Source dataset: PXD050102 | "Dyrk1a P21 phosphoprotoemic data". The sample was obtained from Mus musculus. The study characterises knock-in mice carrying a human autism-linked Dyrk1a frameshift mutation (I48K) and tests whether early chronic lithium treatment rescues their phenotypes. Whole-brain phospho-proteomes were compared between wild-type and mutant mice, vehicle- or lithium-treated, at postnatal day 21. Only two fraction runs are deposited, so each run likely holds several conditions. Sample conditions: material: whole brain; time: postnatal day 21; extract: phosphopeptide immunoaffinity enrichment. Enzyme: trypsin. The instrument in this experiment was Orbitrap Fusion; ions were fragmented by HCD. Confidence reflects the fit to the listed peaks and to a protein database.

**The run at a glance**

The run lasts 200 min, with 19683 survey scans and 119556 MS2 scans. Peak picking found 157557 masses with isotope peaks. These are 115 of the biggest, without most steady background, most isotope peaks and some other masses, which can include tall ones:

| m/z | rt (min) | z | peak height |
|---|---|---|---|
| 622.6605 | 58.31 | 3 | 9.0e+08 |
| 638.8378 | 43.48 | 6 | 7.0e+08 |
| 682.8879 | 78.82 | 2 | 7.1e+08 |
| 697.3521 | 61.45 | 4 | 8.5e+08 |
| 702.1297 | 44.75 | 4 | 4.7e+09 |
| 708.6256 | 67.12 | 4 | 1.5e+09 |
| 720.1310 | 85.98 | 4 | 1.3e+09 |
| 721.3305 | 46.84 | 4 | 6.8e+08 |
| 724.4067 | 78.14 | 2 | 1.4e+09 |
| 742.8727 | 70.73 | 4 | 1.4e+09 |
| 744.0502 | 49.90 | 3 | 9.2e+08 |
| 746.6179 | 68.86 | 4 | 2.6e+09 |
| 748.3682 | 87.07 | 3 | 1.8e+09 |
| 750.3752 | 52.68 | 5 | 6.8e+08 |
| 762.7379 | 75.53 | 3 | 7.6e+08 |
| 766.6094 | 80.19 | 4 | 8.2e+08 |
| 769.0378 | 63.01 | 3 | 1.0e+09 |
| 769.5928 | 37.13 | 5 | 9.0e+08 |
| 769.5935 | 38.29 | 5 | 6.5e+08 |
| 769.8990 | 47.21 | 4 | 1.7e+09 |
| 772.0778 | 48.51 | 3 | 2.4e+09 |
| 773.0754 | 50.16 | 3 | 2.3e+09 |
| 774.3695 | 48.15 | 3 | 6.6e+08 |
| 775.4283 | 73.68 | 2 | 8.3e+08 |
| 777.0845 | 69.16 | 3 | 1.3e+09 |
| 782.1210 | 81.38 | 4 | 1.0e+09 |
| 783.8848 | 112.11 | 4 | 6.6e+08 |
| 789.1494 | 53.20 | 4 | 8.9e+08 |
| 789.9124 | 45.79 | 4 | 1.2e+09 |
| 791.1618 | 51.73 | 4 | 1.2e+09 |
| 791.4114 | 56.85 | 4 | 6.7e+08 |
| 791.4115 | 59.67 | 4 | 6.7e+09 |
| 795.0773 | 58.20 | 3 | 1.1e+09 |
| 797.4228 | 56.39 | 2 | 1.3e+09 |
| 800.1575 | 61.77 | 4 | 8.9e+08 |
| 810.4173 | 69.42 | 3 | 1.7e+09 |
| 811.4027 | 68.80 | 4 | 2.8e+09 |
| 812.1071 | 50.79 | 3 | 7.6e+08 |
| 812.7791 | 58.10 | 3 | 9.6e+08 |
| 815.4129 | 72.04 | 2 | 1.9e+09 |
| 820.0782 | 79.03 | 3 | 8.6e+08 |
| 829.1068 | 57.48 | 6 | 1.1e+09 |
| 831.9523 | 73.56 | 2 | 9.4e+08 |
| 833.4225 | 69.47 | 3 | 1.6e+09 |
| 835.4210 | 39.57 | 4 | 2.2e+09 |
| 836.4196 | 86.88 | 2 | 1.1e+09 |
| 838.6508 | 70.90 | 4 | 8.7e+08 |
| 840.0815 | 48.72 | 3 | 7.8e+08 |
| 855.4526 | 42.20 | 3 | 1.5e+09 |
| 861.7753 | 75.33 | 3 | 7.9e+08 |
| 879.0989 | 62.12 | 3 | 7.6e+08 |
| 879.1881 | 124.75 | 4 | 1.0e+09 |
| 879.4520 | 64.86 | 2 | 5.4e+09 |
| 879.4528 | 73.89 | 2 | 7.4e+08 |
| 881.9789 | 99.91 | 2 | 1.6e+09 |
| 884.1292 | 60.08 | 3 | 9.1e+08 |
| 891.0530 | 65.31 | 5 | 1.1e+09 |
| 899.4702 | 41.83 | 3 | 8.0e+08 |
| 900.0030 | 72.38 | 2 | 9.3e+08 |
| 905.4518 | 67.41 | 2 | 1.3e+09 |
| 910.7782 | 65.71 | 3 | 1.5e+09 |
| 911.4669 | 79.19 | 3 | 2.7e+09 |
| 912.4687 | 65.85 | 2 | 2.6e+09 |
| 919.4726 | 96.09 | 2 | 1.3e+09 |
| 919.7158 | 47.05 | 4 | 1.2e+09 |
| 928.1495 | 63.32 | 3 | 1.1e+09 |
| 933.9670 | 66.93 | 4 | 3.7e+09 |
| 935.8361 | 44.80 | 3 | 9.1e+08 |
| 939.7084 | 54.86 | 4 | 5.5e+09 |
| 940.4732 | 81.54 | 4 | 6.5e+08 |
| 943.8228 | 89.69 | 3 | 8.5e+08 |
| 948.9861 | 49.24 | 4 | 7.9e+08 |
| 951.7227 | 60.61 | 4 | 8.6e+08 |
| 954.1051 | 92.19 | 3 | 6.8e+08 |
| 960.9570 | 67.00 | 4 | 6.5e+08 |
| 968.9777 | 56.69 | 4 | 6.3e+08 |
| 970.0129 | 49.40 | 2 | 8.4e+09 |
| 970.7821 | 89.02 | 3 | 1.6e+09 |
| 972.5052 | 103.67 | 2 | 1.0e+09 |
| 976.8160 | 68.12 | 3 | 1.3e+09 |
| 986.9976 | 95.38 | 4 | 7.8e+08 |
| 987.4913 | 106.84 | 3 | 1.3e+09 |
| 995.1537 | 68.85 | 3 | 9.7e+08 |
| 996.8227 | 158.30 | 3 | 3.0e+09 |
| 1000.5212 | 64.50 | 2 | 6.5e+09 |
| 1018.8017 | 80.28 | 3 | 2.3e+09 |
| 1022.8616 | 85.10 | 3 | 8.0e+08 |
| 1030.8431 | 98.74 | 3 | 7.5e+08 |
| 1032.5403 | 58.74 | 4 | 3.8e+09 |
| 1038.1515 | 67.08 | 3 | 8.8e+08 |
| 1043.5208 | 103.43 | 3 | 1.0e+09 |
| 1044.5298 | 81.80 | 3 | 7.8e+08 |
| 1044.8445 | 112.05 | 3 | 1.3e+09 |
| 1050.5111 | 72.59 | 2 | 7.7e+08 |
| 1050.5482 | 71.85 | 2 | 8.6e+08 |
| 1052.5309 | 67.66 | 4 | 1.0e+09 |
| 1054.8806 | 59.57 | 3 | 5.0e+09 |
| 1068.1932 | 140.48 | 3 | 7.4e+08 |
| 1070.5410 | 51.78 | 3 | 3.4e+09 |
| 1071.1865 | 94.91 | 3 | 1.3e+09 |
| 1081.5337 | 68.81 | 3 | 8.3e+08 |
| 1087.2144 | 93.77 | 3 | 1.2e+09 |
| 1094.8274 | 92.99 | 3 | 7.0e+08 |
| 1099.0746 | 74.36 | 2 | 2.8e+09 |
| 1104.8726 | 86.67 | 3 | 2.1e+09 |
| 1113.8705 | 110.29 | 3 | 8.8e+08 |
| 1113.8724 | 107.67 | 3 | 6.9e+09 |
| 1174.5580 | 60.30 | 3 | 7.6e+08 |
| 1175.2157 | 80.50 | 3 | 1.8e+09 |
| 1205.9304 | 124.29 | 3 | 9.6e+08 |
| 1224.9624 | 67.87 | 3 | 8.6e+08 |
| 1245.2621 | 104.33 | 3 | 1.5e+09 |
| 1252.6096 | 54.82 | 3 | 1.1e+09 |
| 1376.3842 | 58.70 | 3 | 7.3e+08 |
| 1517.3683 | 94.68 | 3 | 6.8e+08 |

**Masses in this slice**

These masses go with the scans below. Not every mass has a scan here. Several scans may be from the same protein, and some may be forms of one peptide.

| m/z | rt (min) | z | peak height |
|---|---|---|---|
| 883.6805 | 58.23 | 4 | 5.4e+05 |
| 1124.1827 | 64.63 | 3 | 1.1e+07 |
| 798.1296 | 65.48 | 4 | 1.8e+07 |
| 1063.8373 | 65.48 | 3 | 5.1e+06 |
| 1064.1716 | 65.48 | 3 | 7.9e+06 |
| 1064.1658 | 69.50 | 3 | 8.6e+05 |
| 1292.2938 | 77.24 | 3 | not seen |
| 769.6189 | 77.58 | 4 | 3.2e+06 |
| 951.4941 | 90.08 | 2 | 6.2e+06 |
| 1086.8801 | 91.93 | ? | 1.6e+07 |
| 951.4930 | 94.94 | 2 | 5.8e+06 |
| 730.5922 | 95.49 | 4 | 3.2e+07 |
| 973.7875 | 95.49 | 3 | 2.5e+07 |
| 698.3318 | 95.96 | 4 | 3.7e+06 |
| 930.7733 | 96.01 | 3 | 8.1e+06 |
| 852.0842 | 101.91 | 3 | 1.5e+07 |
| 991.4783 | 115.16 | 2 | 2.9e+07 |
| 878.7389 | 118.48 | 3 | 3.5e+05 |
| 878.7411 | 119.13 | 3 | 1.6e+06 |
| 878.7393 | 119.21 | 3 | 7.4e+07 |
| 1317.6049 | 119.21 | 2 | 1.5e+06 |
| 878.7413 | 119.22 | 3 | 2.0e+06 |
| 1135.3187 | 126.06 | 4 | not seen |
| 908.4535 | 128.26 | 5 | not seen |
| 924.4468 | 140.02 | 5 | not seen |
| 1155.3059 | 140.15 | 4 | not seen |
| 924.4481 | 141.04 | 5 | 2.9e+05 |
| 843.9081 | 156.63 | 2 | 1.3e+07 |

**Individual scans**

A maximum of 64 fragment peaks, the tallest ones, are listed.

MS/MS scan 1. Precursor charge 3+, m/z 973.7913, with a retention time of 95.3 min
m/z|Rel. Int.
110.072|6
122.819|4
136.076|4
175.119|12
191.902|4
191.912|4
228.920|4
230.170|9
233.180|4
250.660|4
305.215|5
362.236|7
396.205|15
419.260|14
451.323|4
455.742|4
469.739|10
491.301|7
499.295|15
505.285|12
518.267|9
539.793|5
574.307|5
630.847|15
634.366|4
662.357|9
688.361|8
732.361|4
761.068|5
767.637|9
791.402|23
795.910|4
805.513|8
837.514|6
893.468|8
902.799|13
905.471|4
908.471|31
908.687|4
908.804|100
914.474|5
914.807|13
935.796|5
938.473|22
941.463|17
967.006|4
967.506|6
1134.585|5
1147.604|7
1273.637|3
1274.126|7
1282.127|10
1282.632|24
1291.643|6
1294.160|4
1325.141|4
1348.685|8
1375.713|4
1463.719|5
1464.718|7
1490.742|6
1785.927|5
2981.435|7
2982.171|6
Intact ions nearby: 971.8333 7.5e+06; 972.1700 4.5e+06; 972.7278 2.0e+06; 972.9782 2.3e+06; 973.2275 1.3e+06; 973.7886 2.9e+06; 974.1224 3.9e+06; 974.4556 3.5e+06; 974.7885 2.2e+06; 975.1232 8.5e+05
Peak assignments: {"y1": 175.119, "y4": 837.514, "y4(2+)": 419.260, "y6(2+)": 505.285, "b1": 362.236, "b2": 499.295, "b3": 662.357, "b4": 791.402, "b4(2+)": 396.205, "b5": 938.473, "b5(2+)": 469.739, "b6(2+)": 518.267, "b7": 1134.585, "b9": 1348.685, "b10": 1463.719, "b10(2+)": 732.361, "y7-H3PO4(2+)": 539.793, "a3": 634.366, "imm. H": 110.072, "imm. Y": 136.076, "tag ion": 305.215, "b10 13C": 1464.718}
Top candidate: [+304.2071]-GHYEFPVVDDLS[+79.9663]S[+79.9663]GDTK[+304.2071]ER, 99%
Protein: UPF0606 protein KIAA1549 (Kiaa1549, Q68FD9)

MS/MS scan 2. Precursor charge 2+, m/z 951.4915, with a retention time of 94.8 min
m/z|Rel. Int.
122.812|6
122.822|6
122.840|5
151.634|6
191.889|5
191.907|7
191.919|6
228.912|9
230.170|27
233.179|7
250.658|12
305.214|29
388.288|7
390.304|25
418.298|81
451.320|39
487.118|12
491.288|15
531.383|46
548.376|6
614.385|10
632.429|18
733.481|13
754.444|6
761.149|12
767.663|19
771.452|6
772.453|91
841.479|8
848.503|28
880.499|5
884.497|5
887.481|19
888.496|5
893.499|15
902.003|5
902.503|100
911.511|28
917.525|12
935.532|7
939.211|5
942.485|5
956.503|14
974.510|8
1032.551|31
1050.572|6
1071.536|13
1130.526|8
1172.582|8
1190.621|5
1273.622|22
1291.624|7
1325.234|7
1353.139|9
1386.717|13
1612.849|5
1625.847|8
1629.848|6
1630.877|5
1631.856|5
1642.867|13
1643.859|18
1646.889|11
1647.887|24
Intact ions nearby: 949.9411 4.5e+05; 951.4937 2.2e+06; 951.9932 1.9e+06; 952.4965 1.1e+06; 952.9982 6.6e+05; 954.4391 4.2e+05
Peak assignments: {"y1": 451.320, "y2": 614.385, "y4": 772.453, "y5": 887.481, "b1": 418.298, "b2": 531.383, "b3": 632.429, "b4": 733.481, "b5": 848.503, "b7": 1130.526, "y4-H2O": 754.444, "y6-H3PO4": 956.503, "y7-H3PO4": 1071.536, "y8-H3PO4": 1172.582, "y9-H3PO4": 1273.622, "y10-H3PO4": 1386.717, "b6-H3PO4": 917.525, "b7-H3PO4": 1032.551, "b9-H3PO4": 1190.621, "a1": 390.304, "precursor-H3PO4(2+)": 902.503, "precursor-H2O(2+)": 942.485, "tag ion": 305.214}
Top candidate: [+304.2071]-LITTDS[+79.9663]DGTYK[+304.2071], 99%
Protein: UPF0606 protein KIAA1549 (Kiaa1549, Q68FD9)

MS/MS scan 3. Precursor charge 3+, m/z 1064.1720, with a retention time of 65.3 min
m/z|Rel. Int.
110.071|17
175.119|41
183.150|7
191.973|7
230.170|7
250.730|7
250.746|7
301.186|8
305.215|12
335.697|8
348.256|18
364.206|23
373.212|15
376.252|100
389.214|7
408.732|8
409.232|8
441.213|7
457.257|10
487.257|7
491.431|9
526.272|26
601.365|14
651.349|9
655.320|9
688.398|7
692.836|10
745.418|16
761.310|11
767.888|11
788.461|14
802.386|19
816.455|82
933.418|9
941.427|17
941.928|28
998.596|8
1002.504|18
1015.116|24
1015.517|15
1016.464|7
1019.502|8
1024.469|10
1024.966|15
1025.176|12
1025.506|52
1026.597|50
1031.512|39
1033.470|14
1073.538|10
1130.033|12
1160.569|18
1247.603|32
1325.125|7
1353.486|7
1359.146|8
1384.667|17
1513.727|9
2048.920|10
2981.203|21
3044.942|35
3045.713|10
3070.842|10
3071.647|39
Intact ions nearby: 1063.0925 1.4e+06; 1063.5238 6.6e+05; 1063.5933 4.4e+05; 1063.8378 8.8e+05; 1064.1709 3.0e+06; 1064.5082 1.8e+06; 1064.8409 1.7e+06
Peak assignments: {"y1": 175.119, "y3": 389.214, "y4": 526.272, "y5": 655.320, "y6": 802.386, "y8": 1002.504, "y9": 1073.538, "y10": 1160.569, "y11": 1247.603, "y12": 1384.667, "y12(2+)": 692.836, "b1": 376.252, "b3": 601.365, "b4": 688.398, "b5": 745.418, "b6": 816.455, "b8": 1026.597, "y17-H3PO4(2+)": 941.427, "y19-H3PO4(2+)": 1033.470, "a1": 348.256, "a6": 788.461, "a8": 998.596, "internal PQSGA": 441.213, "imm. H": 110.071, "tag ion": 305.215, "y17-H3PO4(2+) 13C": 941.928}
Top candidate: [+304.2071]-APQSGAPLPSS[+79.9663]GNEQHSSASIFEHVDR picked at isotope +1, 90%; or [+304.2071]-APQSGAPLPS[+79.9663]SGNEQHSSASIFEHVDR picked at isotope +1, 5%
Localization is not certain.
Protein: UPF0606 protein KIAA1549 (Kiaa1549, Q68FD9)

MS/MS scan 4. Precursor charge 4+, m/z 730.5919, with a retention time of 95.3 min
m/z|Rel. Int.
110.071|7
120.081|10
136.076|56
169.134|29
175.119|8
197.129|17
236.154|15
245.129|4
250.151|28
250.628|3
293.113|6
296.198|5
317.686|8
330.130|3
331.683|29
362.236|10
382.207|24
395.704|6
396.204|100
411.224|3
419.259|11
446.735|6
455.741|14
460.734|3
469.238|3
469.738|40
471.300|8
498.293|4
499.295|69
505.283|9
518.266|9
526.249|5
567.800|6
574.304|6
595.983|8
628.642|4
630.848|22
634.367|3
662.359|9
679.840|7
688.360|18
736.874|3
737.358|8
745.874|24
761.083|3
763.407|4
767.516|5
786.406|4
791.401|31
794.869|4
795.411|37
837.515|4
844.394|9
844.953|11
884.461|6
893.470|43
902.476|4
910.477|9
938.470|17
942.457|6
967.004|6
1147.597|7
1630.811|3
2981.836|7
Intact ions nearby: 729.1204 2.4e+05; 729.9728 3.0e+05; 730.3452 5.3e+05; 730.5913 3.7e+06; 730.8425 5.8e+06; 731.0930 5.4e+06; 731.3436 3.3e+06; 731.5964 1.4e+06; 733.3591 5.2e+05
The same neutral mass as scan 1, in a different charge state and at about the same time. Recurring here: that scan's b4(2+), b5, b5(2+), b6(2+), y1, y4, y4(2+) and y6(2+).
Peak assignments: {"y1": 175.119, "y4": 837.515, "y4(2+)": 419.259, "y6(2+)": 505.283, "b1": 362.236, "b2": 499.295, "b2(2+)": 250.151, "b3": 662.359, "b3(2+)": 331.683, "b4": 791.401, "b4(2+)": 396.204, "b5": 938.470, "b5(2+)": 469.738, "b6(2+)": 518.266, "b7(2+)": 567.800, "y9-H3PO4(2+)": 679.840, "y11-H3PO4(2+)": 794.869, "y12-H3PO4(2+)": 844.394, "y14-H3PO4(2+)": 942.457, "b5-H2O(2+)": 460.734, "a2": 471.300, "a3": 634.367, "a4": 763.407, "a5": 910.477, "internal PV-CO": 169.134, "internal PV": 197.129, "internal FP": 245.129, "internal YE": 293.113, "internal PVV": 296.198, "internal VDD": 330.130, "internal PVVD": 411.224, "internal PVVDD": 526.249, "imm. H": 110.071, "imm. F": 120.081, "imm. Y": 136.076}
Top candidate: [+304.2071]-GHYEFPVVDDLS[+79.9663]S[+79.9663]GDTK[+304.2071]ER, 99%
Protein: UPF0606 protein KIAA1549 (Kiaa1549, Q68FD9)

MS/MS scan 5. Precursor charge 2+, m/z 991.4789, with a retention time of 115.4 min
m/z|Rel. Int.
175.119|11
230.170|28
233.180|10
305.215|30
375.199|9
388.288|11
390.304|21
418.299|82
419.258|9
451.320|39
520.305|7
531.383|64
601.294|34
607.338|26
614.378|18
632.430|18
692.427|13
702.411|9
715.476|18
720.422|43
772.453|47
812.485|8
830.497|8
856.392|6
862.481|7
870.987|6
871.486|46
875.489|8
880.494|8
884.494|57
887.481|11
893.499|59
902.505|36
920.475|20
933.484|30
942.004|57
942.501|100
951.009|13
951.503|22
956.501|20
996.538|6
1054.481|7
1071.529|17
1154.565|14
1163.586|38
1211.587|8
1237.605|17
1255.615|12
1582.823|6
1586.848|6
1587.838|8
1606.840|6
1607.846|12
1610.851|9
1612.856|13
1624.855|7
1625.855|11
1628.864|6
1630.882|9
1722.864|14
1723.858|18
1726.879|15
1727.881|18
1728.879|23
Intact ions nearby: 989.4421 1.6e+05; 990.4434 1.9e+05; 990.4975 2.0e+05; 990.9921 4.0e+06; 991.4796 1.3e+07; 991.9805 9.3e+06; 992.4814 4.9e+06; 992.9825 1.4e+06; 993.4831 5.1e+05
Compared with scan 2, this peptide measures about 79.97 Da heavier. Recurring here: that scan's b1, b2, b3, y1, y2, y4 and y5.
Peak assignments: {"y1": 451.320, "y2": 614.378, "y4": 772.453, "y5": 887.481, "y6": 1054.481, "b1": 418.299, "b2": 531.383, "b3": 632.430, "y6-H3PO4": 956.501, "y7-H3PO4": 1071.529, "b5-H3PO4": 830.497, "a1": 390.304, "tag ion": 305.215}
Top candidate: [+304.2071]-LITT[+79.9663]DS[+79.9663]DGTYK[+304.2071], 98%
Protein: UPF0606 protein KIAA1549 (Kiaa1549, Q68FD9)

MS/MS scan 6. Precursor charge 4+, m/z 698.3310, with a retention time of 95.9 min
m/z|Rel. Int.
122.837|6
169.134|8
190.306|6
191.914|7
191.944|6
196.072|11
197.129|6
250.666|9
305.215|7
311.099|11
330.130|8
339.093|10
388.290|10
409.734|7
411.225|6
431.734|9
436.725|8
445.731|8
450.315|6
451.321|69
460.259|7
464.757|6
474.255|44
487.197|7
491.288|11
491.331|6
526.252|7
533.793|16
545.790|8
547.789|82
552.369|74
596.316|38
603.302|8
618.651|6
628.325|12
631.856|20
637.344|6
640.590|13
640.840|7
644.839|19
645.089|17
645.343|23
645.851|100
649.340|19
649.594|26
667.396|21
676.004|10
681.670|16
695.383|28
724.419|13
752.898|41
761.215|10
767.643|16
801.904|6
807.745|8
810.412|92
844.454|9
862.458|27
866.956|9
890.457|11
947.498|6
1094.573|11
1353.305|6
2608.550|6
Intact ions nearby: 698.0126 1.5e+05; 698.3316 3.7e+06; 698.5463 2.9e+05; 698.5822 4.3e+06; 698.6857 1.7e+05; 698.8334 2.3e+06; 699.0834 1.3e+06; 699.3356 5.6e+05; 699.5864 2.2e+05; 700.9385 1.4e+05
Peak assignments: {"y1": 451.321, "y2": 552.369, "y3": 667.396, "y4": 724.419, "b4(2+)": 409.734, "b5": 947.498, "b5(2+)": 474.255, "b6": 1094.573, "b6(2+)": 547.789, "b7(2+)": 596.316, "b8(2+)": 645.851, "b9(2+)": 695.383, "b10(2+)": 752.898, "b11(2+)": 810.412, "b12(2+)": 866.956, "b2-H2O(2+)": 250.666, "b11-NH3(2+)": 801.904, "internal PV-CO": 169.134, "internal PV": 197.129, "internal VDD": 330.130, "internal PVVD": 411.225, "internal GHYE": 487.197, "internal PVVDD": 526.252, "tag ion": 305.215}
Top candidate: [+304.2071]-RGHYEFPVVDDLS[+79.9663]S[+79.9663]GDTK[+304.2071], 99%
Protein: UPF0606 protein KIAA1549 (Kiaa1549, Q68FD9)

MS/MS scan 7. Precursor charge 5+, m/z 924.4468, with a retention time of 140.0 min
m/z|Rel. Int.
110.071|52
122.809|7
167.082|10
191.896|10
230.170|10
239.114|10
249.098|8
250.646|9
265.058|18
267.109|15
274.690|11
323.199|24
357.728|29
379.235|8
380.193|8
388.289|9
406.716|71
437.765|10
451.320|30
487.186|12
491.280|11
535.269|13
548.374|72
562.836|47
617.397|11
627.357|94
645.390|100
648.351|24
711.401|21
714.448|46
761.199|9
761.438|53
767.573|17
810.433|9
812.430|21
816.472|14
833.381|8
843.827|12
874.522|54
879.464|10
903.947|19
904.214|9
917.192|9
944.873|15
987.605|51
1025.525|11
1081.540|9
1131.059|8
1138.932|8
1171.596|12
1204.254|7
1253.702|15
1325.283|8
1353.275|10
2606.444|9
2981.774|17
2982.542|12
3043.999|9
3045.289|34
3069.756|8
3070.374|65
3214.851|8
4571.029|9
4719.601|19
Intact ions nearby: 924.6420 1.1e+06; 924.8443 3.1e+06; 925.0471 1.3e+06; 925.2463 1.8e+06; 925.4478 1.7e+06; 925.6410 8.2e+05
Peak assignments: {"y1": 451.320, "y2": 548.374, "y2(2+)": 274.690, "y4": 812.430, "y4(2+)": 406.716, "b2": 535.269, "b3": 648.351, "b4": 761.438, "b5": 874.522, "b6": 987.605, "b7(2+)": 562.836, "b8": 1253.702, "b8(2+)": 627.357, "b10(2+)": 711.401, "b12(2+)": 816.472, "b18(3+)": 843.827, "y3-H3PO4": 617.397, "y4-H3PO4": 714.448, "y4-H3PO4(2+)": 357.728, "internal HE-CO": 239.114, "internal HE-H2O": 249.098, "internal PS[+79.9663]": 265.058, "internal HE": 267.109, "internal PAPL": 379.235, "internal IHE": 380.193, "imm. H": 110.071}
Top candidate: [+304.2071]-DDILIIHEPAPLPGPVK[+304.2071]DHT[+79.9663]T[+79.9663]PS[+79.9663]ENGDVPS[+79.9663]PK[+304.2071], 70%
Protein: UPF0606 protein KIAA1549 (Kiaa1549, Q68FD9), if the peptide is right

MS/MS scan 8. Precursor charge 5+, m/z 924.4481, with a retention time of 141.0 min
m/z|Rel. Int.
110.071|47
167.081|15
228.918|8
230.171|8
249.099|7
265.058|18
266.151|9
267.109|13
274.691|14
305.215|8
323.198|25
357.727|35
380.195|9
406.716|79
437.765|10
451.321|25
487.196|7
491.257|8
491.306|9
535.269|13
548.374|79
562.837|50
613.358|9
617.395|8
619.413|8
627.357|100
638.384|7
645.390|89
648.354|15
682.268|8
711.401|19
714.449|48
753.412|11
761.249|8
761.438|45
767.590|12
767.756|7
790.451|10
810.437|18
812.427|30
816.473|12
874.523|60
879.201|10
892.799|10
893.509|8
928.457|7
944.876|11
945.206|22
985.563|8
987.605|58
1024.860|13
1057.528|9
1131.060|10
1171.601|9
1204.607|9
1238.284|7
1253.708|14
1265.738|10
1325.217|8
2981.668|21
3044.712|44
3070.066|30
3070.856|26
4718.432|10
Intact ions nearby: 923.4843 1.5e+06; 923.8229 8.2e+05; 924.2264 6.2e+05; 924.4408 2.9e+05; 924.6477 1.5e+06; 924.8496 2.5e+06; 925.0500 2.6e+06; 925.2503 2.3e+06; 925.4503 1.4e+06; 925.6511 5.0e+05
Peak assignments: {"y1": 451.321, "y2": 548.374, "y2(2+)": 274.691, "y4": 812.427, "y4(2+)": 406.716, "b2": 535.269, "b3": 648.354, "b4": 761.438, "b5": 874.523, "b6": 987.605, "b7(2+)": 562.837, "b8": 1253.708, "b8(2+)": 627.357, "b10(2+)": 711.401, "b12(2+)": 816.473, "b14(2+)": 893.509, "y3-H3PO4": 617.395, "y4-H3PO4": 714.449, "y4-H3PO4(2+)": 357.727, "y7-H3PO4": 985.563, "internal HE-H2O": 249.099, "internal PS[+79.9663]": 265.058, "internal PAP": 266.151, "internal HE": 267.109, "internal IHE": 380.195, "imm. H": 110.071, "tag ion": 305.215}
Top candidate: [+304.2071]-DDILIIHEPAPLPGPVK[+304.2071]DHT[+79.9663]T[+79.9663]PS[+79.9663]ENGDVPS[+79.9663]PK[+304.2071], 80%
Protein: UPF0606 protein KIAA1549 (Kiaa1549, Q68FD9), if the peptide is right

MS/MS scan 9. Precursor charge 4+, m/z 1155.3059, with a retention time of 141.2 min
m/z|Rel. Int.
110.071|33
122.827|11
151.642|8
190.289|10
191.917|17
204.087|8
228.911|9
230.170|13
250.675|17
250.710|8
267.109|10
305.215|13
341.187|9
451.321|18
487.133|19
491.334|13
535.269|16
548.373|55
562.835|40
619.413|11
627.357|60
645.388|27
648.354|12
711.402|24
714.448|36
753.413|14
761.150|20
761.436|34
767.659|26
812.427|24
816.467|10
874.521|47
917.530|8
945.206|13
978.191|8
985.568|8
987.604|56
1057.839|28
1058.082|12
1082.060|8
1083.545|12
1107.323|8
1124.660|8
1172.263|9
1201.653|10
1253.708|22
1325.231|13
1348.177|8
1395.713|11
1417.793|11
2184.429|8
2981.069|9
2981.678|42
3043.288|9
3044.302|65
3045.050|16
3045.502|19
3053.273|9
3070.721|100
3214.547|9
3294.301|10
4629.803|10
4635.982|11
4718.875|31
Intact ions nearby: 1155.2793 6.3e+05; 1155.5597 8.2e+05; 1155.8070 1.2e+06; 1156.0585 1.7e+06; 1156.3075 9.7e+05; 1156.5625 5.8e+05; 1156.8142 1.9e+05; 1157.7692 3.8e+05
Peak assignments: {"y1": 451.321, "y2": 548.373, "y4": 812.427, "y7": 1083.545, "b2": 535.269, "b3": 648.354, "b4": 761.436, "b5": 874.521, "b6": 987.604, "b7": 1124.660, "b7(2+)": 562.835, "b8": 1253.708, "b8(2+)": 627.357, "b10(2+)": 711.402, "b12(2+)": 816.467, "y4-H3PO4": 714.448, "y7-H3PO4": 985.568, "internal HE": 267.109, "imm. H": 110.071, "tag ion": 305.215}
Top candidate: [+304.2071]-DDILIIHEPAPLPGPVK[+304.2071]DHT[+79.9663]T[+79.9663]PS[+79.9663]ENGDVPS[+79.9663]PK[+304.2071], 75%
Protein: UPF0606 protein KIAA1549 (Kiaa1549, Q68FD9), if the peptide is right

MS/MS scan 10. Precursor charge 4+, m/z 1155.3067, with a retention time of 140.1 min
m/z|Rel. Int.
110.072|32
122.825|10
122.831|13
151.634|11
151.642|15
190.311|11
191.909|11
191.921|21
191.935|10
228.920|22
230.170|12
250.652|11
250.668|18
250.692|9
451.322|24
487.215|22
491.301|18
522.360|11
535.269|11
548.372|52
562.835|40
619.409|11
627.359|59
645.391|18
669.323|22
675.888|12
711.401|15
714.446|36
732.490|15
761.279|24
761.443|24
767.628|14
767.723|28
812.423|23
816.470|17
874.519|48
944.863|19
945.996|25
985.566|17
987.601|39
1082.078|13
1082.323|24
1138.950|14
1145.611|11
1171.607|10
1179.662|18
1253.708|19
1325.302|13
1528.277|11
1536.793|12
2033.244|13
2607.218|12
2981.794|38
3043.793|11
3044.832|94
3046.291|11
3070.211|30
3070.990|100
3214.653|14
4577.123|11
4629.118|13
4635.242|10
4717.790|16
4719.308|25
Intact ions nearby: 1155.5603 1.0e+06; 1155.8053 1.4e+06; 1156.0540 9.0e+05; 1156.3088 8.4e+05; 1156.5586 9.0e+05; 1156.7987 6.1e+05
Peak assignments: {"y1": 451.322, "y2": 548.372, "y4": 812.423, "b2": 535.269, "b4": 761.443, "b5": 874.519, "b6": 987.601, "b7(2+)": 562.835, "b8": 1253.708, "b8(2+)": 627.359, "b9(2+)": 675.888, "b10(2+)": 711.401, "b12(2+)": 816.470, "y4-H3PO4": 714.446, "y7-H3PO4": 985.566, "imm. H": 110.072}
Top candidate: [+304.2071]-DDILIIHEPAPLPGPVK[+304.2071]DHT[+79.9663]T[+79.9663]PS[+79.9663]ENGDVPS[+79.9663]PK[+304.2071], 75%
Protein: UPF0606 protein KIAA1549 (Kiaa1549, Q68FD9), if the peptide is right

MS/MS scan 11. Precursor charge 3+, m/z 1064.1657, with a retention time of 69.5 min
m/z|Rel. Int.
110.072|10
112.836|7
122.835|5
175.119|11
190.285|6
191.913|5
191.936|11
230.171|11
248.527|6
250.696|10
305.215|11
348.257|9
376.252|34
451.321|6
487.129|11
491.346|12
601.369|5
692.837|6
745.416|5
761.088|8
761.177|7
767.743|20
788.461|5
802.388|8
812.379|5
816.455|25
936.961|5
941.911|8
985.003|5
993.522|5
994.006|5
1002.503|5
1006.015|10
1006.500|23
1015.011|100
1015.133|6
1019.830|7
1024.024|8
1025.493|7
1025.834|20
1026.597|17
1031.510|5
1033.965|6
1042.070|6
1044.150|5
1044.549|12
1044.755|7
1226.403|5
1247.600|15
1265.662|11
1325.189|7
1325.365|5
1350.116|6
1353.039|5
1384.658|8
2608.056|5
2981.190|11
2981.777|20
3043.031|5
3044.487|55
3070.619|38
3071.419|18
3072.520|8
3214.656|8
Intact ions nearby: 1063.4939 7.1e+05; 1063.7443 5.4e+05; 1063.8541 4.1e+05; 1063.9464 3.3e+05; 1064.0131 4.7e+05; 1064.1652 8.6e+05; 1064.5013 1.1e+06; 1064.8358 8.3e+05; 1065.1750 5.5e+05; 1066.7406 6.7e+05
Peak assignments: {"y1": 175.119, "y6": 802.388, "y8": 1002.503, "y11": 1247.600, "y12": 1384.658, "y12(2+)": 692.837, "b1": 376.252, "b3": 601.369, "b5": 745.416, "b6": 816.455, "b8": 1026.597, "y14-H2O(2+)": 812.379, "y17-H2O(2+)": 941.911, "y19-H3PO4(2+)": 1033.965, "a1": 348.257, "a6": 788.461, "precursor-H3PO4(3+)": 1031.510, "imm. H": 110.072, "tag ion": 305.215}
Top candidate: [+304.2071]-APQSGAPLPS[+79.9663]SGN[+0.9840]EQHSSASIFEHVDR, 40%; or [+304.2071]-APQSGAPLPS[+79.9663]SGNEQ[+0.9840]HSSASIFEHVDR, 20%; or [+304.2071]-APQSGAPLPS[+79.9663]SGNEQHSSASIFEHVDR picked at isotope +1, 15%; or [+304.2071]-APQSGAPLPSS[+79.9663]GNEQHSSASIFEHVDR picked at isotope +1, 15%
Protein: UPF0606 protein KIAA1549 (Kiaa1549, Q68FD9)

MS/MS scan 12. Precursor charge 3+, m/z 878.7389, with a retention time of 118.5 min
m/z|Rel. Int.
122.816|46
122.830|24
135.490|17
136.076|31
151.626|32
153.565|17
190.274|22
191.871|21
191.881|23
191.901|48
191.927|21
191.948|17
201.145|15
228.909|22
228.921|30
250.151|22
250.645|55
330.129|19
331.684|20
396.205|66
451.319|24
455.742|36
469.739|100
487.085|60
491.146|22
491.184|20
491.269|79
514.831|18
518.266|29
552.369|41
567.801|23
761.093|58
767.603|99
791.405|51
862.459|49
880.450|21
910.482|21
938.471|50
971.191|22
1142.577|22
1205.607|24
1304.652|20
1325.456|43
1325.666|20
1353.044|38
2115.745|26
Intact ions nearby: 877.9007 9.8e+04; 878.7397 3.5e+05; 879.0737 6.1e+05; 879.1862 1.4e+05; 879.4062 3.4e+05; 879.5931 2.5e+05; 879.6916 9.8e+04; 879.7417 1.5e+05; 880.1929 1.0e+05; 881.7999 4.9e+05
Compared with scan 6, this peptide measures about 156.10 Da lighter. The peaks in common include scan 6's y1 and y2. Moved by the same mass, divided by the ion's charge: scan 6's b4(2+) to 331.684 (b3(2+) here), b5 to 791.405 (b4 here), b5(2+) to 396.205 (b4(2+) here), b6 to 938.471 (b5 here), b6(2+) to 469.739 (b5(2+) here).
Peak assignments: {"y1": 451.319, "y2": 552.369, "b2(2+)": 250.151, "b3(2+)": 331.684, "b4": 791.405, "b4(2+)": 396.205, "b5": 938.471, "b5(2+)": 469.739, "b6(2+)": 518.266, "b7(2+)": 567.801, "a5": 910.482, "internal VDD": 330.129, "imm. Y": 136.076}
Top candidate: [+304.2071]-GHYEFPVVDDLS[+79.9663]S[+79.9663]GDTK[+304.2071], 98%
Protein: UPF0606 protein KIAA1549 (Kiaa1549, Q68FD9)

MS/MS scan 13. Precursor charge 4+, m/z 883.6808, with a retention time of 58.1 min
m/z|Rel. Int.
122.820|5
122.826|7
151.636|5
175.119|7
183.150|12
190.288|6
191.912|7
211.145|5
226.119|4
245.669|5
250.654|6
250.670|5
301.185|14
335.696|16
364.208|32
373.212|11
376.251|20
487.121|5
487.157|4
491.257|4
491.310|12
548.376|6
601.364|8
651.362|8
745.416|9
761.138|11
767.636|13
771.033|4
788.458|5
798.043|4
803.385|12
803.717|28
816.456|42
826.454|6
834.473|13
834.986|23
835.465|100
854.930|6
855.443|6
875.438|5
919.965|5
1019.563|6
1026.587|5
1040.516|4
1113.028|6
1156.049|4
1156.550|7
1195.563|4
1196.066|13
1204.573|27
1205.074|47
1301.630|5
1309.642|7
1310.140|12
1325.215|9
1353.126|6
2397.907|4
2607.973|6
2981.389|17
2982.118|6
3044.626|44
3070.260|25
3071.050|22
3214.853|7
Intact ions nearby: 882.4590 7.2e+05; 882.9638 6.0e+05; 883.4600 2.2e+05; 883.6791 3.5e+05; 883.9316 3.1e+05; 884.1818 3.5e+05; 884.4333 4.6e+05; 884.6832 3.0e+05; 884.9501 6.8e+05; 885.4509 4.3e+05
Peak assignments: {"y1": 175.119, "b1": 376.251, "b3": 601.364, "b5": 745.416, "b6": 816.456, "b8": 1026.587, "y4-NH3(2+)": 250.654, "y15-H3PO4(2+)": 854.930, "y21-H3PO4(2+)": 1156.049, "y22-H3PO4(2+)": 1204.573, "y24-H3PO4(2+)": 1309.642, "a6": 788.458, "y21-H3PO4(2+) 13C": 1156.550, "y22-H3PO4(2+) 13C": 1205.074, "y24-H3PO4(2+) 13C": 1310.140}
Top candidate: [+304.2071]-APQSGAPLPSSGNEQHS[+79.9663]SASIFEHVDRVSR, 25%; or [+304.2071]-APQSGAPLPSSGNEQHSSASIFEHVDRVS[+79.9663]R, 20%; or [+304.2071]-APQSGAPLPSSGNEQHSS[+79.9663]ASIFEHVDRVSR, 20%; or [+304.2071]-APQSGAPLPSSGNEQHSSAS[+79.9663]IFEHVDRVSR, 20%
Localization is not certain.
Protein: UPF0606 protein KIAA1549 (Kiaa1549, Q68FD9)

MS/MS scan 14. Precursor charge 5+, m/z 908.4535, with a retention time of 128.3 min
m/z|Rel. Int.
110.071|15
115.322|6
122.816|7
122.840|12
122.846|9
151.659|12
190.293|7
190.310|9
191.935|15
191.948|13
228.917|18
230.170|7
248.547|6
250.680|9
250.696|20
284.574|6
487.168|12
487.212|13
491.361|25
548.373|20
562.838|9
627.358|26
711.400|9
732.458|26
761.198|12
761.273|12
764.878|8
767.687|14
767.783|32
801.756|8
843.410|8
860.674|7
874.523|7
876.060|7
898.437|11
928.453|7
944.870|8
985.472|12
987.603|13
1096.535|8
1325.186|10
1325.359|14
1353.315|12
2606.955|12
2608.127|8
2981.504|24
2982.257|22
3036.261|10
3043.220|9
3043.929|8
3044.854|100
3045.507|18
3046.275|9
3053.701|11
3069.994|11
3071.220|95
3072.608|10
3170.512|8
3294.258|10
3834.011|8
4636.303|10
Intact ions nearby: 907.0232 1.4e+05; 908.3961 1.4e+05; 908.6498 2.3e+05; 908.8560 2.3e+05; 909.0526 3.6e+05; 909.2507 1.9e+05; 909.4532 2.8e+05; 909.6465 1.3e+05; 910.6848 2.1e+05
Peak assignments: {"y2": 548.373, "y4": 732.458, "b5": 874.523, "b6": 987.603, "b7(2+)": 562.838, "b8(2+)": 627.358, "b10(2+)": 711.400, "y23-H2O": 3170.512, "imm. H": 110.071}
Top candidate: [+304.2071]-DDILIIHEPAPLPGPVK[+304.2071]DHT[+79.9663]T[+79.9663]PS[+79.9663]ENGDVPSPK[+304.2071], 40%
Protein: UPF0606 protein KIAA1549 (Kiaa1549, Q68FD9), if the peptide is right

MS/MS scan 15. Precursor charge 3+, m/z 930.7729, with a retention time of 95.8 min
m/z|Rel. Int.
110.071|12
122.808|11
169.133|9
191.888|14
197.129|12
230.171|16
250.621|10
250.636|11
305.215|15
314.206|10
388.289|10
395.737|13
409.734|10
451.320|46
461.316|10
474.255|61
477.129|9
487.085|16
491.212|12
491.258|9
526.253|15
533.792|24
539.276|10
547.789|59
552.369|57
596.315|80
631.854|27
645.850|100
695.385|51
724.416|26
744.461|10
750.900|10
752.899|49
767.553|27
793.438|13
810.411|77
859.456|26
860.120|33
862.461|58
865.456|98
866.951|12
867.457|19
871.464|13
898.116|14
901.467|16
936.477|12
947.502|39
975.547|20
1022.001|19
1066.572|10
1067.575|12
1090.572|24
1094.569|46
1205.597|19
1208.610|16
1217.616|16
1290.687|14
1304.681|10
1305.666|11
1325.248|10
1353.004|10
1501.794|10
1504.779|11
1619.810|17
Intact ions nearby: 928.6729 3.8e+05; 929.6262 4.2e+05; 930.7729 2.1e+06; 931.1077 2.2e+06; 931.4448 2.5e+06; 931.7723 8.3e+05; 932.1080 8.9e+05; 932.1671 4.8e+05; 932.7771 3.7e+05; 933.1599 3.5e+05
The same neutral mass as scan 6, in a different charge state and at about the same time. Recurring here: that scan's b8(2+), b9(2+), b10(2+), b11(2+), b12(2+), y1, y2 and y4.
Peak assignments: {"y1": 451.320, "y2": 552.369, "y4": 724.416, "b1": 461.316, "b4(2+)": 409.734, "b5": 947.502, "b5(2+)": 474.255, "b6": 1094.569, "b6(2+)": 547.789, "b7(2+)": 596.315, "b8": 1290.687, "b8(2+)": 645.850, "b9(2+)": 695.385, "b10": 1504.779, "b10(2+)": 752.899, "b11": 1619.810, "b11(2+)": 810.411, "b12(2+)": 866.951, "y5-H3PO4": 793.438, "b6-NH3(2+)": 539.276, "b13-H3PO4(2+)": 901.467, "a6": 1066.572, "precursor-H3PO4(3+)": 898.116, "internal PV-CO": 169.133, "internal PV": 197.129, "internal PVVDD": 526.253, "imm. H": 110.071, "tag ion": 305.215, "b12(2+) 13C": 867.457, "a6 13C": 1067.575}
Top candidate: [+304.2071]-RGHYEFPVVDDLS[+79.9663]S[+79.9663]GDTK[+304.2071], 99%
Protein: UPF0606 protein KIAA1549 (Kiaa1549, Q68FD9)

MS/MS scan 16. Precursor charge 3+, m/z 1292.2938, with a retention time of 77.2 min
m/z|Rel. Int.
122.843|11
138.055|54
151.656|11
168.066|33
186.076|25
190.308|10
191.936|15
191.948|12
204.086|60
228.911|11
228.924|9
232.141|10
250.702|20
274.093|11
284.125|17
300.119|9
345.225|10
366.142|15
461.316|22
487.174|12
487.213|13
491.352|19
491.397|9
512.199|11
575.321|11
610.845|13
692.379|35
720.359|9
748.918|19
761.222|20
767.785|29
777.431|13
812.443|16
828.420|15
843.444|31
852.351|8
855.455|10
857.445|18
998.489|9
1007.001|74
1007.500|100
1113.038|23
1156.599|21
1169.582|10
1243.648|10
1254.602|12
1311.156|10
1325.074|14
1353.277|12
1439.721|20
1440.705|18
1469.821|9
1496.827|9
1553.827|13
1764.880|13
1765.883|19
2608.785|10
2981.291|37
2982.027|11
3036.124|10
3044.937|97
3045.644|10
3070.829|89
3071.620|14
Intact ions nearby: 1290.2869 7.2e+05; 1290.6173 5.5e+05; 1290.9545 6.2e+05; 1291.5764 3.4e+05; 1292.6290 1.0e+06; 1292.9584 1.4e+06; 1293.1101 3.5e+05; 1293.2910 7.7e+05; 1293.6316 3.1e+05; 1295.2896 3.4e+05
Peak assignments: {"y2": 232.141, "y3": 345.225, "y5": 575.321, "b1": 461.316, "b9(2+)": 610.845, "b10(2+)": 692.379, "b11": 1496.827, "b11(2+)": 748.918, "b12(2+)": 777.431, "b13(2+)": 857.445, "b16(2+)": 1007.001, "b18(2+)": 1113.038, "b19(2+)": 1169.582, "y8-H3PO4": 828.420, "y11-H3PO4": 1156.599, "y14-H3PO4": 1439.721, "y14-H3PO4(2+)": 720.359, "y17-H3PO4": 1764.880, "b16-NH3(2+)": 998.489, "internal PAD": 284.125, "internal PSD": 300.119, "internal PSDPD": 512.199, "b16(2+) 13C": 1007.500, "y17-H3PO4 13C": 1765.883}
Top candidate: [+304.2071]-RPPGVHNSAYIGC[+57.0215]PSDPDLPADVQTPSS[+79.9663]TELGR, 40%; or [+304.2071]-RPPGVHNSAYIGC[+57.0215]PSDPDLPADVQTPS[+79.9663]STELGR, 25%; or [+304.2071]-RPPGVHNSAYIGC[+57.0215]PSDPDLPADVQTPSST[+79.9663]ELGR, 15%; or [+304.2071]-RPPGVHNSAYIGC[+57.0215]PSDPDLPADVQT[+79.9663]PSSTELGR, 5%
Localization is not certain.
Protein: UPF0606 protein KIAA1549 (Kiaa1549, Q68FD9)

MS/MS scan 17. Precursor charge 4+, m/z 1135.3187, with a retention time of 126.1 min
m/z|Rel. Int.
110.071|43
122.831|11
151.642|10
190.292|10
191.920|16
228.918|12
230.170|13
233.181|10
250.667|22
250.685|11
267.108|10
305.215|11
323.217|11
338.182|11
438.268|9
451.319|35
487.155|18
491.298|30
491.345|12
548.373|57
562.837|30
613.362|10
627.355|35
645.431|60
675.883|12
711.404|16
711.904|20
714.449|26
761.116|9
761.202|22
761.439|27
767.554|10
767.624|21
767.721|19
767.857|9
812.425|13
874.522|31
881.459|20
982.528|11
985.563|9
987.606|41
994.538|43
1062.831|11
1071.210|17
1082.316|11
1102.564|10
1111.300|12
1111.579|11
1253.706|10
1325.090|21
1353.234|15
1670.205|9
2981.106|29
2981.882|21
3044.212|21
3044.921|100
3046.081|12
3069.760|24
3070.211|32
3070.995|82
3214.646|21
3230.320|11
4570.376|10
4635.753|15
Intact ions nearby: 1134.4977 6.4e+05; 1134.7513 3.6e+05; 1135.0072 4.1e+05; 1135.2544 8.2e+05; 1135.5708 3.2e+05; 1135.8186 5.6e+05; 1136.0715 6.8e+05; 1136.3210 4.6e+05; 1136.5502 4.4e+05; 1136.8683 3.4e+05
Peak assignments: {"y1": 451.319, "y2": 548.373, "y4": 812.425, "b4": 761.439, "b5": 874.522, "b6": 987.606, "b7(2+)": 562.837, "b8": 1253.706, "b8(2+)": 627.355, "b9(2+)": 675.883, "b10(2+)": 711.404, "y4-H3PO4": 714.449, "y7-H3PO4": 985.563, "imm. H": 110.071, "tag ion": 305.215, "b10(2+) 13C": 711.904}
Top candidate: [+304.2071]-DDILIIHEPAPLPGPVK[+304.2071]DHTT[+79.9663]PS[+79.9663]ENGDVPS[+79.9663]PK[+304.2071], 40%; or [+304.2071]-DDILIIHEPAPLPGPVK[+304.2071]DHT[+79.9663]T[+79.9663]PSENGDVPS[+79.9663]PK[+304.2071], 25%; or [+304.2071]-DDILIIHEPAPLPGPVK[+304.2071]DHT[+79.9663]TPS[+79.9663]ENGDVPS[+79.9663]PK[+304.2071], 15%
Localization is not certain.
Protein: UPF0606 protein KIAA1549 (Kiaa1549, Q68FD9)

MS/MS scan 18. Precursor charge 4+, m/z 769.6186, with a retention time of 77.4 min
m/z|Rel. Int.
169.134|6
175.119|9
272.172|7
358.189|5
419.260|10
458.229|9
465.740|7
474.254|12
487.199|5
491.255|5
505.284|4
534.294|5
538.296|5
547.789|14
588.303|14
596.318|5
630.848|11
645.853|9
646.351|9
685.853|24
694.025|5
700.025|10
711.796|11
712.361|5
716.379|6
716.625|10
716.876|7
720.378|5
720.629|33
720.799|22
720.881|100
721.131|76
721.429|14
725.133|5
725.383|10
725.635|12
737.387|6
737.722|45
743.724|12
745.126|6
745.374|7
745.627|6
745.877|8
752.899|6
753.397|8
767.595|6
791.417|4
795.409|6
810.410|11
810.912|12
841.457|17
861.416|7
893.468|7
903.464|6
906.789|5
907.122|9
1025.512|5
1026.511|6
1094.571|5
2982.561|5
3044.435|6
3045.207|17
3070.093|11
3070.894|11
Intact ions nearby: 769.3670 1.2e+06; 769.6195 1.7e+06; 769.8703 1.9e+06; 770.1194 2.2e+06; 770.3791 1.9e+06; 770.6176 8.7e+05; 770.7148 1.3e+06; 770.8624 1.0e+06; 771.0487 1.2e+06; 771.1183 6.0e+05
Against scan 1, the neutral mass is about 156.09 Da heavier. Recurring here: scan 1's y1, y4(2+) and y6(2+). Moved by the same mass, divided by the ion's charge: scan 1's b4(2+) to 474.254 (b5(2+) here), b5 to 1094.571 (b6 here), b5(2+) to 547.789 (b6(2+) here), b6(2+) to 596.318 (b7(2+) here), b10(2+) to 810.410 (b11(2+) here).
Peak assignments: {"y1": 175.119, "y4(2+)": 419.260, "y6(2+)": 505.284, "b5(2+)": 474.254, "b6": 1094.571, "b6(2+)": 547.789, "b7(2+)": 596.318, "b8(2+)": 645.853, "b10(2+)": 752.899, "b11(2+)": 810.410, "b5-NH3(2+)": 465.740, "precursor-H3PO4(4+)": 745.126, "b8(2+) 13C": 646.351, "precursor-H3PO4(4+) 13C": 745.374, "precursor-H3PO4(4+) 13C2": 745.627, "precursor-H3PO4(4+) 13C3": 745.877, "b10(2+) 13C": 753.397, "b11(2+) 13C": 810.912}
Top candidate: [+304.2071]-RGHYEFPVVDDLS[+79.9663]S[+79.9663]GDTK[+304.2071]ER, 90%
Protein: UPF0606 protein KIAA1549 (Kiaa1549, Q68FD9)

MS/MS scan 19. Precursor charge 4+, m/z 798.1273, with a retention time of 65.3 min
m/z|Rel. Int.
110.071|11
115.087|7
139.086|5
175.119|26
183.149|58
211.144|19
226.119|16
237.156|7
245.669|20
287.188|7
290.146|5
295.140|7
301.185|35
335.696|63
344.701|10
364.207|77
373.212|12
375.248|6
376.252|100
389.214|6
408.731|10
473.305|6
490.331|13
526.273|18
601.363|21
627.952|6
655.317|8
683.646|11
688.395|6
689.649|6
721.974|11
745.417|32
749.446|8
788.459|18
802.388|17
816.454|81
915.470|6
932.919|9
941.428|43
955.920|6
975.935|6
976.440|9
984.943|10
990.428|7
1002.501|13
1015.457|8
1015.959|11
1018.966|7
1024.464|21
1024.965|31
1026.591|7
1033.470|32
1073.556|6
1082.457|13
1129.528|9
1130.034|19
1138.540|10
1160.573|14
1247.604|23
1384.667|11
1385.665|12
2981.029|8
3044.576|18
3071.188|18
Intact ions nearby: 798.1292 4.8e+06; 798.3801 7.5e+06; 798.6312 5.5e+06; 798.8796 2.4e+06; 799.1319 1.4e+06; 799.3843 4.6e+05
Peak assignments: {"y1": 175.119, "y2": 290.146, "y3": 389.214, "y4": 526.273, "y5": 655.317, "y6": 802.388, "y7": 915.470, "y8": 1002.501, "y10": 1160.573, "y11": 1247.604, "y12": 1384.667, "y19(2+)": 1082.457, "y19(3+)": 721.974, "b1": 376.252, "b2": 473.305, "b3": 601.363, "b4": 688.395, "b5": 745.417, "b6": 816.454, "b8": 1026.591, "y17-H3PO4(2+)": 941.428, "y18-H3PO4(2+)": 984.943, "y19-H3PO4(2+)": 1033.470, "y21-H3PO4(2+)": 1138.540, "a6": 788.459, "internal PL-CO": 183.149, "internal PL": 211.144, "internal PQ": 226.119, "imm. H": 110.071, "y12 13C": 1385.665}
Top candidate: [+304.2071]-APQSGAPLPSS[+79.9663]GNEQHSSASIFEHVDR, 90%; or [+304.2071]-APQSGAPLPS[+79.9663]SGNEQHSSASIFEHVDR, 10%
Localization is not certain.
Protein: UPF0606 protein KIAA1549 (Kiaa1549, Q68FD9)

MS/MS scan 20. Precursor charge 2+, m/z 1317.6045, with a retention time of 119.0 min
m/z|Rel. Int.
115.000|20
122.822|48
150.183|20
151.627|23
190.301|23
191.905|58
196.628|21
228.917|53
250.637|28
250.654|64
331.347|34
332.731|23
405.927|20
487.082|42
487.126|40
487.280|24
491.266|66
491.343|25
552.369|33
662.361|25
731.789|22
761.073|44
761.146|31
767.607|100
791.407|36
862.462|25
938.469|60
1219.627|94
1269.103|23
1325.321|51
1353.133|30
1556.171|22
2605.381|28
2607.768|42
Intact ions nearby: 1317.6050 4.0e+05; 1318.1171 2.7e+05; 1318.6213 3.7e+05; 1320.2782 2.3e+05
The same neutral mass as scan 12, at another charge. The peaks in common include scan 12's b4, b5 and y2.
Peak assignments: {"y2": 552.369, "b3": 662.361, "b4": 791.407, "b5": 938.469}
Top candidate: [+304.2071]-GHYEFPVVDDLS[+79.9663]S[+79.9663]GDTK[+304.2071], 90%
Protein: UPF0606 protein KIAA1549 (Kiaa1549, Q68FD9)

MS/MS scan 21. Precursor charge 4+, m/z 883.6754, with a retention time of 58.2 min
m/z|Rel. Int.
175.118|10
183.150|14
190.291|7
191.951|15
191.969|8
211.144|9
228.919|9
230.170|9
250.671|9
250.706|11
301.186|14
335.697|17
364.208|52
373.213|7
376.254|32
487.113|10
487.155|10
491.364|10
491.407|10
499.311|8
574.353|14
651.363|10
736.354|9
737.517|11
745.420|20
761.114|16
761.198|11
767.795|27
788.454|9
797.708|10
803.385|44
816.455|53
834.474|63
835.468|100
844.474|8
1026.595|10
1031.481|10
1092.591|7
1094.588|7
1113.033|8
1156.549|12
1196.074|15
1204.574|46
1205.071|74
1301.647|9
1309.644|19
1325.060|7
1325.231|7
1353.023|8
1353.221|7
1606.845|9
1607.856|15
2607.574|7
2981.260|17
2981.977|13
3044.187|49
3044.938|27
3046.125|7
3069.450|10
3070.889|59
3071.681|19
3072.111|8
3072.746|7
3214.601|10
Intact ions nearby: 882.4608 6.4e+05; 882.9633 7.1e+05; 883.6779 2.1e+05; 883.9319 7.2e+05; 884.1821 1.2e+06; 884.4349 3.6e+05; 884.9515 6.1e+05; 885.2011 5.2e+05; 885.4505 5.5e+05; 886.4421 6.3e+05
Peak assignments: {"y1": 175.118, "b1": 376.254, "b5": 745.420, "b6": 816.455, "b8": 1026.595, "y4-H3PO4": 499.311, "y22-H3PO4(2+)": 1204.574, "y24-H3PO4(2+)": 1309.644, "y22-H3PO4(2+) 13C": 1205.071}
Top candidate: [+304.2071]-APQSGAPLPSSGNEQHSSASIFEHVDRVS[+79.9663]R, 25%; or [+304.2071]-APQSGAPLPSSGNEQHS[+79.9663]SASIFEHVDRVSR, 10%; or [+304.2071]-APQSGAPLPSS[+79.9663]GNEQHSSASIFEHVDRVSR, 5%; or [+304.2071]-APQSGAPLPS[+79.9663]SGNEQHSSASIFEHVDRVSR, 5%
Localization is not certain.
Protein: UPF0606 protein KIAA1549 (Kiaa1549, Q68FD9), if the peptide is right

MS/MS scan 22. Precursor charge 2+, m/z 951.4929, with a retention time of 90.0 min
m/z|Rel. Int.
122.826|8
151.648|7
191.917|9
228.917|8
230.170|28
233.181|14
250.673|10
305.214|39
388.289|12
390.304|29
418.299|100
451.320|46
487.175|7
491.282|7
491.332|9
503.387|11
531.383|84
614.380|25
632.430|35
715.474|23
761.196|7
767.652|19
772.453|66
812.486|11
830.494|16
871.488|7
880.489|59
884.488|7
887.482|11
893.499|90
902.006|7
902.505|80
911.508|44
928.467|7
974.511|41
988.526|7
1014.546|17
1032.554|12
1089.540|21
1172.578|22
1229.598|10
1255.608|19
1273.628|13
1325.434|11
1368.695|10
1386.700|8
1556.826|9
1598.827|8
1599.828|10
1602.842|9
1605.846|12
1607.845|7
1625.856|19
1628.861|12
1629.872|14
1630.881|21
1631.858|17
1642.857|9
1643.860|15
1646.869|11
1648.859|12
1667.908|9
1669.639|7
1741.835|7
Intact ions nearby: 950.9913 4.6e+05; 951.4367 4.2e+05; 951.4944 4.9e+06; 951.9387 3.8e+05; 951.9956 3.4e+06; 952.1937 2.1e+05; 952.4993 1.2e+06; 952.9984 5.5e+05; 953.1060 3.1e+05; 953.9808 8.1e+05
Same precursor as scan 2, but 5 min earlier. A modification may sit on another residue here, which would move the fragments between the two sites. Shared peaks include scan 2's b1, b2, b3, y1, y2, y4 and y5.
Peak assignments: {"y1": 451.320, "y2": 614.380, "y4": 772.453, "y5": 887.482, "y6": 974.511, "y7": 1089.540, "b1": 418.299, "b2": 531.383, "b3": 632.430, "b5": 928.467, "y8-H3PO4": 1172.578, "y9-H3PO4": 1273.628, "y10-H3PO4": 1386.700, "b4-H3PO4": 715.474, "b5-H3PO4": 830.494, "b7-H3PO4": 1032.554, "a1": 390.304, "a2": 503.387, "precursor-H3PO4(2+)": 902.505, "tag ion": 305.214}
Top candidate: [+304.2071]-LITT[+79.9663]DSDGTYK[+304.2071], 99%
Protein: UPF0606 protein KIAA1549 (Kiaa1549, Q68FD9)

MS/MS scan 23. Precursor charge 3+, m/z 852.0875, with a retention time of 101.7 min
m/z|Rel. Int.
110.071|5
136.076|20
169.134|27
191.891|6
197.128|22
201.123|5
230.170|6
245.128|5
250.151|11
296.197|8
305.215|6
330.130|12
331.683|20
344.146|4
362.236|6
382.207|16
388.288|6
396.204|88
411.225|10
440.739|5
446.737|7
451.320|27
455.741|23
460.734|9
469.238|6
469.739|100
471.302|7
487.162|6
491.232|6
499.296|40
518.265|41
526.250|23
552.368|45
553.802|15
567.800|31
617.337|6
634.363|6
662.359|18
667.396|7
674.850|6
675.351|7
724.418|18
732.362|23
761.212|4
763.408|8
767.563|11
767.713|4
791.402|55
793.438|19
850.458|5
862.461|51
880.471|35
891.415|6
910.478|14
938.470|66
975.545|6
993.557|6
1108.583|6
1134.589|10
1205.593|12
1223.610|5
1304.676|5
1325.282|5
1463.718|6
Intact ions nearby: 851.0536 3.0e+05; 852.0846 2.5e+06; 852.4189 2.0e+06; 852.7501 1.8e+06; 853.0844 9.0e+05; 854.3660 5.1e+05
Relative to scan 20, this peptide measures about 79.95 Da lighter. The peaks in common include scan 20's b3, b4, b5 and y2.
Peak assignments: {"y1": 451.320, "y2": 552.368, "y3": 667.396, "y4": 724.418, "y5": 891.415, "b1": 362.236, "b2": 499.296, "b2(2+)": 250.151, "b3": 662.359, "b3(2+)": 331.683, "b4": 791.402, "b4(2+)": 396.204, "b5": 938.470, "b5(2+)": 469.739, "b6(2+)": 518.265, "b7": 1134.589, "b7(2+)": 567.800, "b8(2+)": 617.337, "b9(2+)": 674.850, "b10": 1463.718, "b10(2+)": 732.362, "y5-H3PO4": 793.438, "y6-H3PO4": 880.471, "y6-H3PO4(2+)": 440.739, "y7-H3PO4": 993.557, "y8-H3PO4": 1108.583, "y9-H3PO4": 1223.610, "b5-H2O(2+)": 460.734, "a2": 471.302, "a3": 634.363, "a4": 763.408, "a5": 910.478, "internal PV-CO": 169.134, "internal PV": 197.128, "internal LS": 201.123, "internal FP": 245.128, "internal PVV": 296.197, "internal VDD": 330.130, "internal DDL": 344.146, "internal PVVD": 411.225, "internal PVVDD": 526.250, "imm. H": 110.071, "imm. Y": 136.076, "tag ion": 305.215, "b9(2+) 13C": 675.351}
Top candidate: [+304.2071]-GHYEFPVVDDLSS[+79.9663]GDTK[+304.2071], 99%
Protein: UPF0606 protein KIAA1549 (Kiaa1549, Q68FD9)

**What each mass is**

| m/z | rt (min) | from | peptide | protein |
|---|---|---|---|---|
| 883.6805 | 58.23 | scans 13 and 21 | [+304.2071]-APQSGAPLPSSGNEQHS[+79.9663]SASIFEHVDRVSR (site uncertain) | Kiaa1549 |
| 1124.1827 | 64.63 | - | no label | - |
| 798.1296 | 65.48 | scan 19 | [+304.2071]-APQSGAPLPSS[+79.9663]GNEQHSSASIFEHVDR (site uncertain) | Kiaa1549 |
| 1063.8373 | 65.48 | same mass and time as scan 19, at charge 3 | [+304.2071]-APQSGAPLPSS[+79.9663]GNEQHSSASIFEHVDR (site uncertain) | Kiaa1549 |
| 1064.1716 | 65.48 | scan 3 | [+304.2071]-APQSGAPLPSS[+79.9663]GNEQHSSASIFEHVDR picked at isotope +1 (site uncertain) | Kiaa1549 |
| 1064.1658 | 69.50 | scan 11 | [+304.2071]-APQSGAPLPS[+79.9663]SGN[+0.9840]EQHSSASIFEHVDR (modification uncertain) | Kiaa1549 |
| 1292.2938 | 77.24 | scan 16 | [+304.2071]-RPPGVHNSAYIGC[+57.0215]PSDPDLPADVQTPSS[+79.9663]TELGR (site uncertain) | Kiaa1549 |
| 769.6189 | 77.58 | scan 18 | [+304.2071]-RGHYEFPVVDDLS[+79.9663]S[+79.9663]GDTK[+304.2071]ER | Kiaa1549 |
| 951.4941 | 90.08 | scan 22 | [+304.2071]-LITT[+79.9663]DSDGTYK[+304.2071] | Kiaa1549 |
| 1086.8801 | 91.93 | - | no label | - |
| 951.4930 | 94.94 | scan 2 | [+304.2071]-LITTDS[+79.9663]DGTYK[+304.2071] | Kiaa1549 |
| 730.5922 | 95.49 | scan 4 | [+304.2071]-GHYEFPVVDDLS[+79.9663]S[+79.9663]GDTK[+304.2071]ER | Kiaa1549 |
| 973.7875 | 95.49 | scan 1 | [+304.2071]-GHYEFPVVDDLS[+79.9663]S[+79.9663]GDTK[+304.2071]ER | Kiaa1549 |
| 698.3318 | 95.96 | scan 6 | [+304.2071]-RGHYEFPVVDDLS[+79.9663]S[+79.9663]GDTK[+304.2071] | Kiaa1549 |
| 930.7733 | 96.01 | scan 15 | [+304.2071]-RGHYEFPVVDDLS[+79.9663]S[+79.9663]GDTK[+304.2071] | Kiaa1549 |
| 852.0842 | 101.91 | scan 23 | [+304.2071]-GHYEFPVVDDLSS[+79.9663]GDTK[+304.2071] | Kiaa1549 |
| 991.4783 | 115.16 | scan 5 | [+304.2071]-LITT[+79.9663]DS[+79.9663]DGTYK[+304.2071] | Kiaa1549 |
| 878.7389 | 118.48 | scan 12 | [+304.2071]-GHYEFPVVDDLS[+79.9663]S[+79.9663]GDTK[+304.2071] | Kiaa1549 |
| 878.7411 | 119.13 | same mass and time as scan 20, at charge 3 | [+304.2071]-GHYEFPVVDDLS[+79.9663]S[+79.9663]GDTK[+304.2071] | Kiaa1549 |
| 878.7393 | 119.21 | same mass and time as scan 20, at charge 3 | [+304.2071]-GHYEFPVVDDLS[+79.9663]S[+79.9663]GDTK[+304.2071] | Kiaa1549 |
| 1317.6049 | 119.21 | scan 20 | [+304.2071]-GHYEFPVVDDLS[+79.9663]S[+79.9663]GDTK[+304.2071] | Kiaa1549 |
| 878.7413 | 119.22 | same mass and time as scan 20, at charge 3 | [+304.2071]-GHYEFPVVDDLS[+79.9663]S[+79.9663]GDTK[+304.2071] | Kiaa1549 |
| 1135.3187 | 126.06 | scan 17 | [+304.2071]-DDILIIHEPAPLPGPVK[+304.2071]DHTT[+79.9663]PS[+79.9663]ENGDVPS[+79.9663]PK[+304.2071] (site uncertain) | Kiaa1549 |
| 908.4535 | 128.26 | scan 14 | [+304.2071]-DDILIIHEPAPLPGPVK[+304.2071]DHT[+79.9663]T[+79.9663]PS[+79.9663]ENGDVPSPK[+304.2071] (only a guess) | Kiaa1549, if the peptide is right |
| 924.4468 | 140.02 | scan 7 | [+304.2071]-DDILIIHEPAPLPGPVK[+304.2071]DHT[+79.9663]T[+79.9663]PS[+79.9663]ENGDVPS[+79.9663]PK[+304.2071] (uncertain) | Kiaa1549, if the peptide is right |
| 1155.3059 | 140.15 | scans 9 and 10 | [+304.2071]-DDILIIHEPAPLPGPVK[+304.2071]DHT[+79.9663]T[+79.9663]PS[+79.9663]ENGDVPS[+79.9663]PK[+304.2071] (uncertain) | Kiaa1549, if the peptide is right |
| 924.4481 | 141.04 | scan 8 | [+304.2071]-DDILIIHEPAPLPGPVK[+304.2071]DHT[+79.9663]T[+79.9663]PS[+79.9663]ENGDVPS[+79.9663]PK[+304.2071] (uncertain) | Kiaa1549, if the peptide is right |
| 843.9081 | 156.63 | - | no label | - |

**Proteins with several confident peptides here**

- Scans 1, 2, 3, 4, 5, 6, 11, 12, 13, 15, 16, 17, 18, 19, 20, 22 and 23: 9 peptides of UPF0606 protein KIAA1549 (Kiaa1549, Q68FD9). These scans cover residues 1355-1386, 1434-1463, 1531-1550 and 1608-1651 of its 1940 residues. Scans 7, 8, 9, 10, 14 and 21 may belong here too.